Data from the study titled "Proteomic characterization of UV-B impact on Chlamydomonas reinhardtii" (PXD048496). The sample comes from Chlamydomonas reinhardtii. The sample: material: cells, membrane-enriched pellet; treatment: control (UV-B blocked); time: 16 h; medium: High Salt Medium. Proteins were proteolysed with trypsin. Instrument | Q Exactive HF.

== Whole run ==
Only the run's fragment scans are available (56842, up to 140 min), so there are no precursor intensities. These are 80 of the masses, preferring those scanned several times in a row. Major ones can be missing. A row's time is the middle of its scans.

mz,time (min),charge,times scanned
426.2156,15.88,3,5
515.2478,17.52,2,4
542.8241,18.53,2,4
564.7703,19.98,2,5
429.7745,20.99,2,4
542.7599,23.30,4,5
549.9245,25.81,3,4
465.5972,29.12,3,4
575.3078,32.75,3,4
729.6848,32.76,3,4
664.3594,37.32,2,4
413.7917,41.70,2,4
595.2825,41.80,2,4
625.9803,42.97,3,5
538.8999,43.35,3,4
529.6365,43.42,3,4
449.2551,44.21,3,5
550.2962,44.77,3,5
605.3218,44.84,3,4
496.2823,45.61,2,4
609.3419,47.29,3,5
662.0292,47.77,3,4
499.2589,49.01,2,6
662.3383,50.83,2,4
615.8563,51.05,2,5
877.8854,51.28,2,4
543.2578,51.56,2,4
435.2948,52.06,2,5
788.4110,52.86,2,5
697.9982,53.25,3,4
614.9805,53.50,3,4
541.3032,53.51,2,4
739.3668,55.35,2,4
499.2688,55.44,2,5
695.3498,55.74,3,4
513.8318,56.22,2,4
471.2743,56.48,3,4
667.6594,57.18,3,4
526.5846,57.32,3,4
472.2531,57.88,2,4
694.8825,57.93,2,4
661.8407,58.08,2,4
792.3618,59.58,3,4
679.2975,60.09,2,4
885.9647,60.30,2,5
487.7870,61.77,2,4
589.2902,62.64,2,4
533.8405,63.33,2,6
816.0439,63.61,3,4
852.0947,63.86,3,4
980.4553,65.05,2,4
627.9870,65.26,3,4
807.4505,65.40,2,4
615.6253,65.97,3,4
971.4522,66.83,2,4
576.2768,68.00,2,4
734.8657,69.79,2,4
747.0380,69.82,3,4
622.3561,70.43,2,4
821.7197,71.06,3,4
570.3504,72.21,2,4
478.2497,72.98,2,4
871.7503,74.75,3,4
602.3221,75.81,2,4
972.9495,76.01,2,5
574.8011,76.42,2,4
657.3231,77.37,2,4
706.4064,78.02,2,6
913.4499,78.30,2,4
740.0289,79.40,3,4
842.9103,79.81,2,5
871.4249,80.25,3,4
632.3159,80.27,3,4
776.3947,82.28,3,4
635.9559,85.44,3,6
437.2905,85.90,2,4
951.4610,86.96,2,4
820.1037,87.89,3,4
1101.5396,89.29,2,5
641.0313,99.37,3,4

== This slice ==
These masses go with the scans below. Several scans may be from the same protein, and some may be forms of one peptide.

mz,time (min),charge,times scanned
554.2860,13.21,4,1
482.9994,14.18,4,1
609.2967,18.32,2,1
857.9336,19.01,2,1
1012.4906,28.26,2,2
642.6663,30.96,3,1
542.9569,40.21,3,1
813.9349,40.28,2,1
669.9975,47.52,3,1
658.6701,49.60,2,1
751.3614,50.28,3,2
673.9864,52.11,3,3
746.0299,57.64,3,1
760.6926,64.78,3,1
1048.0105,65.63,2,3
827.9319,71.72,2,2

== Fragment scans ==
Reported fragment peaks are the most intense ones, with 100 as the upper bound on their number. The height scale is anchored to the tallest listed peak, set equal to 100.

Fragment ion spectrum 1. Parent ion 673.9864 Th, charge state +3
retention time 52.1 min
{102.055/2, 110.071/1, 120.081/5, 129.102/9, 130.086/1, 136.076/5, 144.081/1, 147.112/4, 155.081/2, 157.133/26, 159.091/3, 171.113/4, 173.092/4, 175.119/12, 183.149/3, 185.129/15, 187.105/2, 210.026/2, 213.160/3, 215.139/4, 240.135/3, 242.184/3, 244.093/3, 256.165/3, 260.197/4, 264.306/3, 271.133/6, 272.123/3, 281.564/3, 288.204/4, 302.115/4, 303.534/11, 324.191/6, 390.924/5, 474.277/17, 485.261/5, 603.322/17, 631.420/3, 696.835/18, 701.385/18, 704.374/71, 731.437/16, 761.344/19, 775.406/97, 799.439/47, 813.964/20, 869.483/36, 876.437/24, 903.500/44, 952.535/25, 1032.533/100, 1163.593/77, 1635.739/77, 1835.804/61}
Suggested sequence: ALAENENDMEKATEWLR
Match confidence: very high, 99%
Identified fragments: 175.119 [y1+], 288.204 [y2+], 474.277 [y3+], 603.322 [y4+], 704.374 [y5+], 775.406 [y6+], 903.500 [y7+], 1032.533 [y8+], 1163.593 [y9+], 696.835 [y11++], 761.344 [y12++], 1635.739 [y13+], 1835.804 [y15+], 185.129 [b2+], 256.165 [b3+], 157.133 [a2+], 155.081 [AT-H2O internal], 173.092 [AT internal], 244.093 [EN internal], 102.055 [immonium E], 159.091 [immonium W]

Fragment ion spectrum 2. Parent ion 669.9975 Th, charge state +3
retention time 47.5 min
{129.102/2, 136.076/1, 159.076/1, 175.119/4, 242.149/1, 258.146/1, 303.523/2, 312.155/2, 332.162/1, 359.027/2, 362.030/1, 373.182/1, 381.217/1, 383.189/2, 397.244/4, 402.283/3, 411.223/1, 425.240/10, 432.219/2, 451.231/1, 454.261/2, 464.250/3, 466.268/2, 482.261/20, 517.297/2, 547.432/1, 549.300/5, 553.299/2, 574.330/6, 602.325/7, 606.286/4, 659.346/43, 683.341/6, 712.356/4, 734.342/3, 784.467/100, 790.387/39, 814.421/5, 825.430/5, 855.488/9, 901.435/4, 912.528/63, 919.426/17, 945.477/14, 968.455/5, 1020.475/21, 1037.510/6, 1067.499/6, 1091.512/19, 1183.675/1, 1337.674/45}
Suggested sequence: SAVGYQPTLATEMGGLQER
Match confidence: very high, 99%
Identified fragments: 175.119 [y1+], 432.219 [y3+], 602.325 [y5+], 659.346 [y6+], 790.387 [y7+], 919.426 [y8+], 1020.475 [y9+], 1091.512 [y10+], 159.076 [b2+], 258.146 [b3+], 606.286 [b6+], 136.076 [immonium Y]

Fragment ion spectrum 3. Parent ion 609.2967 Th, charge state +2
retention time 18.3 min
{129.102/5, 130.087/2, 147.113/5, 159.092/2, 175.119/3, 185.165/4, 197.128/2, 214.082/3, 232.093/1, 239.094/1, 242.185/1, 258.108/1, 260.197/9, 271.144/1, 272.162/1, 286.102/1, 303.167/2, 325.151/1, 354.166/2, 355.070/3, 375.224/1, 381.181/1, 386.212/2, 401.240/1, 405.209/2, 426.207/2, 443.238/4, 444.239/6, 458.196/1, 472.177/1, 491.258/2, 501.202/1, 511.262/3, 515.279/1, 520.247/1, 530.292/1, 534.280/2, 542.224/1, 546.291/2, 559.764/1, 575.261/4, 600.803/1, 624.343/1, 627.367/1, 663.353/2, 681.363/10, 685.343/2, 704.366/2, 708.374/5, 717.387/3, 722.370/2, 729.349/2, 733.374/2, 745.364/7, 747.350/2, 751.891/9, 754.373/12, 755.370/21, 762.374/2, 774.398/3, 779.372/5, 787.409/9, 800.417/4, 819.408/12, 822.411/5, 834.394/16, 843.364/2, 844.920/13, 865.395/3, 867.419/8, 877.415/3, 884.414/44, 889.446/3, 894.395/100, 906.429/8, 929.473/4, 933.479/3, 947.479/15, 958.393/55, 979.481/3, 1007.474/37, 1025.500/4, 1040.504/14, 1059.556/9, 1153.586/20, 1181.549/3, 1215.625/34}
Suggested sequence: [-17.0265]-QLEM[+15.9949]ARDDLK
Match confidence: high, 90%
Identified fragments: 147.113 [y1+], 260.197 [y2+], 375.224 [y3+], 717.387 [y6+], 354.166 [b3+], 501.202 [b4+], 843.364 [b7+], 958.393 [b8+], 129.102 [y1-H2O+], 130.087 [y1-NH3+], 242.185 [y2-H2O+], 929.473 [y8-CH4SO+], 779.372 [b7-CH4SO+], 894.395 [b8-CH4SO+], 1007.474 [b9-CH4SO+], 197.128 [a2+]

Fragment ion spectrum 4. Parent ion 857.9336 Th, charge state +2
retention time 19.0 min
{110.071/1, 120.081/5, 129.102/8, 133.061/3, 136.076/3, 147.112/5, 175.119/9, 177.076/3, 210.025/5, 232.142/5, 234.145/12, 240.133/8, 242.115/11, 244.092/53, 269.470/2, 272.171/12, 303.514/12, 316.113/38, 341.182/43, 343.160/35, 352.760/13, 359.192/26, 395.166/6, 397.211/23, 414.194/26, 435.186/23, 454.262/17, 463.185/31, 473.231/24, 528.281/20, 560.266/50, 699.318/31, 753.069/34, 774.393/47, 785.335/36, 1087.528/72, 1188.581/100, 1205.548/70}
Suggested sequence: DQVALTNQATLSNPDK
Match confidence: very high, 99%
Identified fragments: 147.112 [y1+], 359.192 [y3+], 473.231 [y4+], 560.266 [y5+], 774.393 [y7+], 1087.528 [y10+], 1188.581 [y11+], 244.092 [b2+], 343.160 [b3+], 414.194 [b4+], 129.102 [y1-H2O+], 341.182 [y3-H2O+]

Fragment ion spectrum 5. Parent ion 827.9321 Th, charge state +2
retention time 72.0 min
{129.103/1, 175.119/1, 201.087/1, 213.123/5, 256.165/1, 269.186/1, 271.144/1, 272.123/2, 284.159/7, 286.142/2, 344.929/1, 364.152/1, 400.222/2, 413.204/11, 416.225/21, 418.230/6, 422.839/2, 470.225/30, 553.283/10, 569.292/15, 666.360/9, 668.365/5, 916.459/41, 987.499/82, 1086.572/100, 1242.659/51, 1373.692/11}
Suggested sequence: [+27.9949]-IAAEGVVASYIHPGSR
Match confidence: high, 90%
Identified fragments: 175.119 [y1+], 416.225 [y4+], 553.283 [y5+], 916.459 [y8+], 987.499 [y9+], 1086.572 [y10+], 1242.659 [y12+], 213.123 [b2+], 284.159 [b3+], 413.204 [b4+], 470.225 [b5+], 569.292 [b6+], 668.365 [b7+], 256.165 [a3+], 201.087 [AE internal], 272.123 [AAE internal], 286.142 [EGV internal]

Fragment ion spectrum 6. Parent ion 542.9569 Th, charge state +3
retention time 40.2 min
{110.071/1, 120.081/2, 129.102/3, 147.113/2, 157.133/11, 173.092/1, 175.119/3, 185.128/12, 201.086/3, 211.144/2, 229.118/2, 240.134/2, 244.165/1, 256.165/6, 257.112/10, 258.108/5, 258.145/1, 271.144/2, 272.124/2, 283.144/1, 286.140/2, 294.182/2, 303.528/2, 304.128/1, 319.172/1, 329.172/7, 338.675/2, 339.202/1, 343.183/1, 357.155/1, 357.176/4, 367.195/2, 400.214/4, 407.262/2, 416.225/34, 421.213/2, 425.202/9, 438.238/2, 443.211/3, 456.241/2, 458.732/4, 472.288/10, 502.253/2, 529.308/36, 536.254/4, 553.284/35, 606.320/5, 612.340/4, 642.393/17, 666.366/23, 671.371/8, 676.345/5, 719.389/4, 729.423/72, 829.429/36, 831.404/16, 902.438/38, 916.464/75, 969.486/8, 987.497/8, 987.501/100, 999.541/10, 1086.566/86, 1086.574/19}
Against scan 5, the neutral mass is about 28.00 Da lighter. Recurring here: that scan's y1+, y4+, y5+, y8+, y9+ and y10+. Moved by the same mass: that scan's b2+ to 185.128, b3+ to 256.165.
Suggested sequence: IAAEGVVASYIHPGSR
Match confidence: very high, 99%
Identified fragments: 175.119 [y1+], 319.172 [y3+], 416.225 [y4+], 553.284 [y5+], 666.366 [y6+], 829.429 [y7+], 916.464 [y8+], 458.732 [y8++], 987.501 [y9+], 1086.566 [y10+], 185.128 [b2+], 256.165 [b3+], 606.320 [b12++], 536.254 [y5-NH3+], 969.486 [y9-H2O+], 367.195 [b4-H2O+], 157.133 [a2+], 173.092 [AE-CO internal], 201.086 [AE internal], 240.134 [VAS-H2O internal], 258.108 [AEG internal], 258.145 [VAS internal], 272.124 [AAE internal], 286.140 [EGV internal], 357.176 [AEGV internal], 110.071 [immonium H]

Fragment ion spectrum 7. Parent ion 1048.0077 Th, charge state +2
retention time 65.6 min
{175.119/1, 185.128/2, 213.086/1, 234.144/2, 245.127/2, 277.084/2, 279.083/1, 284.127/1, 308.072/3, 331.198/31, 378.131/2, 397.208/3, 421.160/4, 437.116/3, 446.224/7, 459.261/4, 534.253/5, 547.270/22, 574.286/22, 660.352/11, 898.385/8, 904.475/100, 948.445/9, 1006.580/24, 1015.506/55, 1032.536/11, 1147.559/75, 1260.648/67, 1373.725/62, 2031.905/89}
Suggested sequence: IATEM[+15.9949]C[+57.0215]LLDQPFLTDPSK
Match confidence: very high, 99%
Identified fragments: 234.144 [y2+], 331.198 [y3+], 446.224 [y4+], 547.270 [y5+], 660.352 [y6+], 904.475 [y8+], 1032.536 [y9+], 1147.559 [y10+], 574.286 [y10++], 1260.648 [y11+], 1373.725 [y12+], 185.128 [b2+], 948.445 [b8+], 1015.506 [y9-NH3+], 397.208 [b4-H2O+], 213.086 [DP internal], 245.127 [PF internal], 277.084 [EM[+15.9949] internal], 308.072 [M[+15.9949]C[+57.0215] internal], 378.131 [TEM[+15.9949] internal], 437.116 [EM[+15.9949]C[+57.0215] internal], 459.261 [PFLT internal]

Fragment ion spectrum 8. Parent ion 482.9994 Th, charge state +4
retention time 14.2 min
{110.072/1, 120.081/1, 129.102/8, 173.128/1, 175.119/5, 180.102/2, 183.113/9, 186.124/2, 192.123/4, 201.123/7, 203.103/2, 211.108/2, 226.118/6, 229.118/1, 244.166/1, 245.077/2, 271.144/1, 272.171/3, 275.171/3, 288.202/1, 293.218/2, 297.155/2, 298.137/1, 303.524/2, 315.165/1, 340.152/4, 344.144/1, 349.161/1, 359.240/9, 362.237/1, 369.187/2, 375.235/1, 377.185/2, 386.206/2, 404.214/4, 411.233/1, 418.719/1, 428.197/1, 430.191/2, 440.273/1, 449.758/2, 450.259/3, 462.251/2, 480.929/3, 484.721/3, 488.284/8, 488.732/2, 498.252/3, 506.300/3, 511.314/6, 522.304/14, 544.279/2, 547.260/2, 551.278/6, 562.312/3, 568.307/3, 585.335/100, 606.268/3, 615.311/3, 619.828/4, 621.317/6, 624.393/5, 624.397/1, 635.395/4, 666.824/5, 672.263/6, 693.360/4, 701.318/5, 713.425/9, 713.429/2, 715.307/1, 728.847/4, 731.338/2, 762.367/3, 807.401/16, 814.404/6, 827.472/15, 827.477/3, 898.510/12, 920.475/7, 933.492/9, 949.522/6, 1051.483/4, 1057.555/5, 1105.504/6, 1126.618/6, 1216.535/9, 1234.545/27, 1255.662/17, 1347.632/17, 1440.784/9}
Suggested sequence: EVEMGKEDLANKPEAIR
Match confidence: very high, 99%
Identified fragments: 175.119 [y1+], 288.202 [y2+], 359.240 [y3+], 488.284 [y4+], 585.335 [y5+], 713.429 [y6+], 827.472 [y7+], 898.510 [y8+], 449.758 [y8++], 506.300 [y9++], 1126.618 [y10+], 1255.662 [y11+], 1440.784 [y13+], 480.929 [y13+++], 229.118 [b2+], 568.307 [y5-NH3+], 211.108 [b2-H2O+], 340.152 [b3-H2O+], 201.123 [a2+], 186.124 [GK internal], 245.077 [ED internal], 297.155 [GKE-H2O internal], 298.137 [PEA internal], 315.165 [GKE internal], 411.233 [ANKP internal], 430.191 [GKED internal], 450.259 [y8++ 13C]

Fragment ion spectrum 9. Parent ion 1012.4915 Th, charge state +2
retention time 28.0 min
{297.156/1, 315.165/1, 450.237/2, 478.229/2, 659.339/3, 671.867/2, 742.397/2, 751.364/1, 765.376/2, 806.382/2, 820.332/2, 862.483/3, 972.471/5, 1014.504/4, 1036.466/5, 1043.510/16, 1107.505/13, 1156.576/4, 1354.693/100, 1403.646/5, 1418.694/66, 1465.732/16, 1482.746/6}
Against scan 2, this peptide measures about 16.00 Da heavier. Recurring here: that scan's y6+. Moved by the same mass: that scan's y7+ to 806.382, y9+ to 1036.466, y10+ to 1107.505.
Suggested sequence: SAVGYQPTLATEM[+15.9949]GGLQER
Match confidence: high, 90%
Identified fragments: 659.339 [y6+], 806.382 [y7+], 1036.466 [y9+], 1107.505 [y10+], 1418.694 [y13+], 315.165 [b4+], 478.229 [b5+], 972.471 [y9-CH4SO+], 1043.510 [y10-CH4SO+], 1354.693 [y13-CH4SO+], 1482.746 [y14-CH4SO+], 765.376 [y14-NH3++], 297.156 [b4-H2O+]

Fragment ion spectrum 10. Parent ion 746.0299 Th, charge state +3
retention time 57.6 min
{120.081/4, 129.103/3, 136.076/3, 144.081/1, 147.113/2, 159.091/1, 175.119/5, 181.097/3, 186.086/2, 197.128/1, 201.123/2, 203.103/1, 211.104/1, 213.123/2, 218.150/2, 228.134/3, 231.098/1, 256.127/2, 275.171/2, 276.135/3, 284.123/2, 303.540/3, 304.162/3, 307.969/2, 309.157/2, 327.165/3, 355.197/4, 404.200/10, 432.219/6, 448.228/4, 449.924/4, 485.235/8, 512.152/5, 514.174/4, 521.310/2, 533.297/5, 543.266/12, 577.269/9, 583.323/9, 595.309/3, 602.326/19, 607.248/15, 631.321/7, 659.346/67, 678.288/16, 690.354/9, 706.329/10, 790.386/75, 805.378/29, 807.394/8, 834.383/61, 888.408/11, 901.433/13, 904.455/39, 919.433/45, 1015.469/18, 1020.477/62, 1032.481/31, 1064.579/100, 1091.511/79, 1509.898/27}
Against scan 2, the neutral mass is about 228.10 Da heavier. Recurring here: scan 2's y1+, y3+, y5+, y6+, y7+, y8+, y9+ and y10+. Moved by the same mass: that scan's b6+ to 834.383 (b8+ here).
Suggested sequence: MPSAVGYQPTLATEMGGLQER
Match confidence: very high, 99%
Identified fragments: 175.119 [y1+], 304.162 [y2+], 432.219 [y3+], 602.326 [y5+], 659.346 [y6+], 790.386 [y7+], 919.433 [y8+], 1020.477 [y9+], 1091.511 [y10+], 543.266 [b6+], 706.329 [b7+], 834.383 [b8+], 1032.481 [b10+], 203.103 [TE-CO internal], 228.134 [AVG internal], 231.098 [TE internal], 256.127 [PSA internal], 309.157 [QPT-H2O internal], 327.165 [QPT internal], 355.197 [PSAV internal], 136.076 [immonium Y]

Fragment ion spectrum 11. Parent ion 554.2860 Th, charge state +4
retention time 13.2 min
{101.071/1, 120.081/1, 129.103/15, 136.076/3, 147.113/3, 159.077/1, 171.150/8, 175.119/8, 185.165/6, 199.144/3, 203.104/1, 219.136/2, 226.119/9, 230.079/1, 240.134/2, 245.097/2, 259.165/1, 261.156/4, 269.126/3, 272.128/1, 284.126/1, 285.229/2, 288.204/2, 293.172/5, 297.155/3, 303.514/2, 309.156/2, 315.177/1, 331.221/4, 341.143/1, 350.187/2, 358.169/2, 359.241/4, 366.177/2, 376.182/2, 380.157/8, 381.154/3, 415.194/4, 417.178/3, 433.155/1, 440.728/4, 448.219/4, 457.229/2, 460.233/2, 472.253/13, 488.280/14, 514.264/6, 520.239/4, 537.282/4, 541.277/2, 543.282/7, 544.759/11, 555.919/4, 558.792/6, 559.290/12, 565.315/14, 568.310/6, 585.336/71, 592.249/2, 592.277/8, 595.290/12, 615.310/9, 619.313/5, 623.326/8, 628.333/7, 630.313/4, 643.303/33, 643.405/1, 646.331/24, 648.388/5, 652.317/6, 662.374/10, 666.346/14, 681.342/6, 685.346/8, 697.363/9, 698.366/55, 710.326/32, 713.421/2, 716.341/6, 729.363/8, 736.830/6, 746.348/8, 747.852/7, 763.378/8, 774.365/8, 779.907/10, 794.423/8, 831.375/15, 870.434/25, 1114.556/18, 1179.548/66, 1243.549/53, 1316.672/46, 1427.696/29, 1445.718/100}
Against scan 8, this peptide measures about 285.15 Da heavier. The peaks in common include that scan's y1+, y2+, y3+, y4+ and y5+. Shifted by that mass: that scan's b2+ to 514.264 (b4+ here).
Suggested sequence: EREVEMGKEDLANKPEAIR
Match confidence: very high, 99%
Identified fragments: 175.119 [y1+], 288.204 [y2+], 359.241 [y3+], 488.280 [y4+], 585.336 [y5+], 293.172 [y5++], 628.333 [y11++], 415.194 [b3+], 514.264 [b4+], 643.303 [b5+], 831.375 [b7+], 544.759 [b9++], 568.310 [y5-NH3+], 269.126 [b2-NH3+], 615.310 [a5+]

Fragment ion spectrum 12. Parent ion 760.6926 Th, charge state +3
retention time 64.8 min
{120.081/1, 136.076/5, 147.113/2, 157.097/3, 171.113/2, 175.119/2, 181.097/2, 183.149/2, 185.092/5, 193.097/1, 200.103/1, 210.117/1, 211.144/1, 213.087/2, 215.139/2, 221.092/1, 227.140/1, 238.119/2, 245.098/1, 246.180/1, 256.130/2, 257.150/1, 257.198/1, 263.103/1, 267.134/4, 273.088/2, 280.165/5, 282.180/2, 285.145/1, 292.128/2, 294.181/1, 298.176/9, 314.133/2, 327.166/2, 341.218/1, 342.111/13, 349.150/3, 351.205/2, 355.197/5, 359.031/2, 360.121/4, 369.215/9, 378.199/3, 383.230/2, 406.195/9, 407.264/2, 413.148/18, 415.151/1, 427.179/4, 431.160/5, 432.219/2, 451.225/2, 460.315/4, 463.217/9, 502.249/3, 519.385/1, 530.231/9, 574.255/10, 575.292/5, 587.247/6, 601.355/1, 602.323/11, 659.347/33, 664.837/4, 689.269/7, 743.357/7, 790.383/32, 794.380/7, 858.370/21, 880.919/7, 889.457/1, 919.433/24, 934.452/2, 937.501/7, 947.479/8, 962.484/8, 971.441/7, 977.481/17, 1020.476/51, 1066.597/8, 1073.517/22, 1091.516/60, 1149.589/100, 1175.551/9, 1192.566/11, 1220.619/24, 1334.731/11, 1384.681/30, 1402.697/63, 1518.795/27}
Relative to scan 10, the neutral mass is about 43.99 Da heavier. Recurring here: scan 10's y1+, y3+, y5+, y6+, y7+, y8+, y9+ and y10+. Moved by the same mass: scan 10's b6+ to 587.247.
Suggested sequence: [+27.9949]-M[+15.9949]PSAVGYQPTLATEMGGLQER
Match confidence: high, 90%
Identified fragments: 175.119 [y1+], 432.219 [y3+], 602.323 [y5+], 659.347 [y6+], 790.383 [y7+], 919.433 [y8+], 1020.476 [y9+], 1091.516 [y10+], 1402.697 [y13+], 273.088 [b2+], 360.121 [b3+], 431.160 [b4+], 530.231 [b5+], 587.247 [b6+], 1073.517 [y10-H2O+], 1384.681 [y13-H2O+], 342.111 [b3-H2O+], 413.148 [b4-H2O+], 245.098 [a2+], 157.097 [VG internal], 171.113 [AV internal], 185.092 [PS internal], 193.097 [GY-CO internal], 215.139 [TL internal], 221.092 [GY internal], 238.119 [PSA-H2O internal], 256.130 [PSA internal], 292.128 [YQ internal], 327.166 [QPT internal], 349.150 [GYQ internal], 355.197 [PSAV internal], 383.230 [PTLA internal], 136.076 [immonium Y]

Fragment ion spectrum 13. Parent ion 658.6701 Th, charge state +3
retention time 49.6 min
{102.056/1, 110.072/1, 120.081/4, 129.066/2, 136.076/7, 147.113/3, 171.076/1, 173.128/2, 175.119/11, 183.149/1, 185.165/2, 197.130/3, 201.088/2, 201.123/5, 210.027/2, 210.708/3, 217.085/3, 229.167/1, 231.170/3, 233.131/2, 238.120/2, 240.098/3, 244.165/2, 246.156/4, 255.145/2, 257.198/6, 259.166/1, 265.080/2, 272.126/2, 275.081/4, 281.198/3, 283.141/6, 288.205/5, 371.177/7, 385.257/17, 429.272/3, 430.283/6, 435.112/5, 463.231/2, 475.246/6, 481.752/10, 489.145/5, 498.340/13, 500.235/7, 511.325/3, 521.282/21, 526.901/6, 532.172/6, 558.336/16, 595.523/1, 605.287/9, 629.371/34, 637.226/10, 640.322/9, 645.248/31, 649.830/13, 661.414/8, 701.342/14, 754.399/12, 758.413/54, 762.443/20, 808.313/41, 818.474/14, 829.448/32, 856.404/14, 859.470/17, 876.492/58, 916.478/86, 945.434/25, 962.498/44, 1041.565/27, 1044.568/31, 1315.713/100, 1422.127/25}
Suggested sequence: DEMKVPSSALSAEAQAALR
Match confidence: very high, 99%
Identified fragments: 175.119 [y1+], 288.205 [y2+], 430.283 [y4+], 558.336 [y5+], 629.371 [y6+], 758.413 [y7+], 829.448 [y8+], 916.478 [y9+], 945.434 [b9+], 856.404 [b8-H2O+], 217.085 [a2+], 272.126 [PSS internal], 102.056 [immonium E]

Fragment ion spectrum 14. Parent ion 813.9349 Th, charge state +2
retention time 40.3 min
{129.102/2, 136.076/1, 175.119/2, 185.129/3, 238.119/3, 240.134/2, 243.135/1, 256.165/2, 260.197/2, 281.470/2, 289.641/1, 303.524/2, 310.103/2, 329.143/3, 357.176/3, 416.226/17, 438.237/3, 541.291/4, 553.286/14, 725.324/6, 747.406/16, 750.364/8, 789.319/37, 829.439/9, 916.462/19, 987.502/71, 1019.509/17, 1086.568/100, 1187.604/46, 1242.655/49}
Same neutral mass as scan 6, in a different charge state and at about the same time. Recurring here: scan 6's b3+, y1+, y4+, y5+, y7+, y8+, y9+ and y10+.
Suggested sequence: IAAEGVVASYIHPGSR
Match confidence: very high, 99%
Identified fragments: 175.119 [y1+], 416.226 [y4+], 553.286 [y5+], 829.439 [y7+], 916.462 [y8+], 987.502 [y9+], 1086.568 [y10+], 1242.655 [y12+], 185.129 [b2+], 256.165 [b3+], 541.291 [b6+], 329.143 [AAEG internal], 357.176 [AEGV internal], 136.076 [immonium Y]

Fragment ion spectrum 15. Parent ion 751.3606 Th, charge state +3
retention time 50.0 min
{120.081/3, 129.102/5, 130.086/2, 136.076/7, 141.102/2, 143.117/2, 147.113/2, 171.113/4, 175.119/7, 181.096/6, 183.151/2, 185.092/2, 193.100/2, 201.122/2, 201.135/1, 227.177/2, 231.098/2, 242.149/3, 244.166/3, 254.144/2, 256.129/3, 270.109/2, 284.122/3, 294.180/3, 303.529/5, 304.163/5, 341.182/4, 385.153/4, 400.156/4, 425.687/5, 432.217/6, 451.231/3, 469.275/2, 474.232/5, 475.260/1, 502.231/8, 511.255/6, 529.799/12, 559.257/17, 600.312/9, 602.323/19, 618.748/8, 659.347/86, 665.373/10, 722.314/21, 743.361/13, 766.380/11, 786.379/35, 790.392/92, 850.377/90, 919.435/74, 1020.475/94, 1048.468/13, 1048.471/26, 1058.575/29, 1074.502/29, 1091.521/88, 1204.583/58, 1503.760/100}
Against scan 10, the neutral mass is about 15.99 Da heavier. The peaks in common include scan 10's y2+, y3+, y5+, y6+, y7+, y8+, y9+ and y10+. Shifted by that mass: scan 10's b6+ to 559.257, b7+ to 722.314, b8+ to 850.377, b10+ to 1048.471.
Suggested sequence: M[+15.9949]PSAVGYQPTLATEMGGLQER
Match confidence: very high, 99%
Identified fragments: 175.119 [y1+], 304.163 [y2+], 432.217 [y3+], 602.323 [y5+], 659.347 [y6+], 790.392 [y7+], 919.435 [y8+], 1020.475 [y9+], 1091.521 [y10+], 1204.583 [y11+], 502.231 [b5+], 559.257 [b6+], 722.314 [b7+], 850.377 [b8+], 1048.471 [b10+], 1074.502 [y10-NH3+], 181.096 [b2-CH4SO+], 385.153 [b4-H2O+], 786.379 [b8-CH4SO+], 143.117 [AV-CO internal], 171.113 [AV internal], 185.092 [PS internal], 231.098 [TE internal], 242.149 [LQ internal], 256.129 [PSA internal], 136.076 [immonium Y]

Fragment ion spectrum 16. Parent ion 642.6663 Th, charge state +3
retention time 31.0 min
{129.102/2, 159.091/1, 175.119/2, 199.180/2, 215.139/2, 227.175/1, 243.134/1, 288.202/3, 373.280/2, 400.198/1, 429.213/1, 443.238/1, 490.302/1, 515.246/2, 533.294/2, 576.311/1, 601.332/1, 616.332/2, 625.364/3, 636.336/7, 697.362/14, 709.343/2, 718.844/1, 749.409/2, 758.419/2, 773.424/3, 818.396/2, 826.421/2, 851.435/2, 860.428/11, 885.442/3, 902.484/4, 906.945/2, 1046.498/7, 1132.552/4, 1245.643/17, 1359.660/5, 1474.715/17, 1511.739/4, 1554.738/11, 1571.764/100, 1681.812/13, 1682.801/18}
Suggested sequence: LLQPGGDLTEEERAELR
Match confidence: very high, 99%
Identified fragments: 175.119 [y1+], 288.202 [y2+], 773.424 [y6+], 902.484 [y7+], 1132.552 [y9+], 1245.643 [y10+], 709.343 [y12++], 1474.715 [y13+], 1571.764 [y14+], 906.945 [y16++], 227.175 [b2+], 885.442 [y7-NH3+], 1554.738 [y14-NH3+], 1681.812 [y15-H2O+], 1682.801 [y15-NH3+], 199.180 [a2+], 215.139 [LT internal], 243.134 [EL internal]

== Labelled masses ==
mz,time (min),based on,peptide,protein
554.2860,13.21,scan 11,EREVEMGKEDLANKPEAIR,PETs
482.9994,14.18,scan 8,EVEMGKEDLANKPEAIR,PETs
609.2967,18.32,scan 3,[-17.0265]-QLEM[+15.9949]ARDDLK,PETs
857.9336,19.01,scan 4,DQVALTNQATLSNPDK,PETs
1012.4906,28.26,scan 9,SAVGYQPTLATEM[+15.9949]GGLQER,atpB
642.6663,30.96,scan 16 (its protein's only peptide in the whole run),LLQPGGDLTEEERAELR,Uncharacterized protein (A8J2N4) (rests on one peptide)
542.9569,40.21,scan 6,IAAEGVVASYIHPGSR,PETs
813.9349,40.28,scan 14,IAAEGVVASYIHPGSR,PETs
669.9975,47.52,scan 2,SAVGYQPTLATEMGGLQER,atpB
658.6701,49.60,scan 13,DEMKVPSSALSAEAQAALR,PETs
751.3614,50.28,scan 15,M[+15.9949]PSAVGYQPTLATEMGGLQER,atpB
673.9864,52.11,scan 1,ALAENENDMEKATEWLR,PETs
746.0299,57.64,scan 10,MPSAVGYQPTLATEMGGLQER,atpB
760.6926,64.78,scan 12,[+27.9949]-M[+15.9949]PSAVGYQPTLATEMGGLQER,atpB
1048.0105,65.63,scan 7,IATEM[+15.9949]C[+57.0215]LLDQPFLTDPSK,PETs
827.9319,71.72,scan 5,[+27.9949]-IAAEGVVASYIHPGSR,PETs

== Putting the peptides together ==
- Scans 1, 3, 4, 5, 6, 7, 8, 11, 13 and 14: 8 peptides of Polyprotein of EF-Ts, chloroplastic (PETs, A8J637). These scans cover residues 260-278, 679-697, 710-725, 820-836, 850-865, 920-929 and 947-964 of its 1013 residues.
- Scans 2, 9, 10, 12 and 15: 2 peptides of ATP synthase subunit beta, chloroplastic (atpB, P06541). These scans cover residues 282-302 of its 481 residues.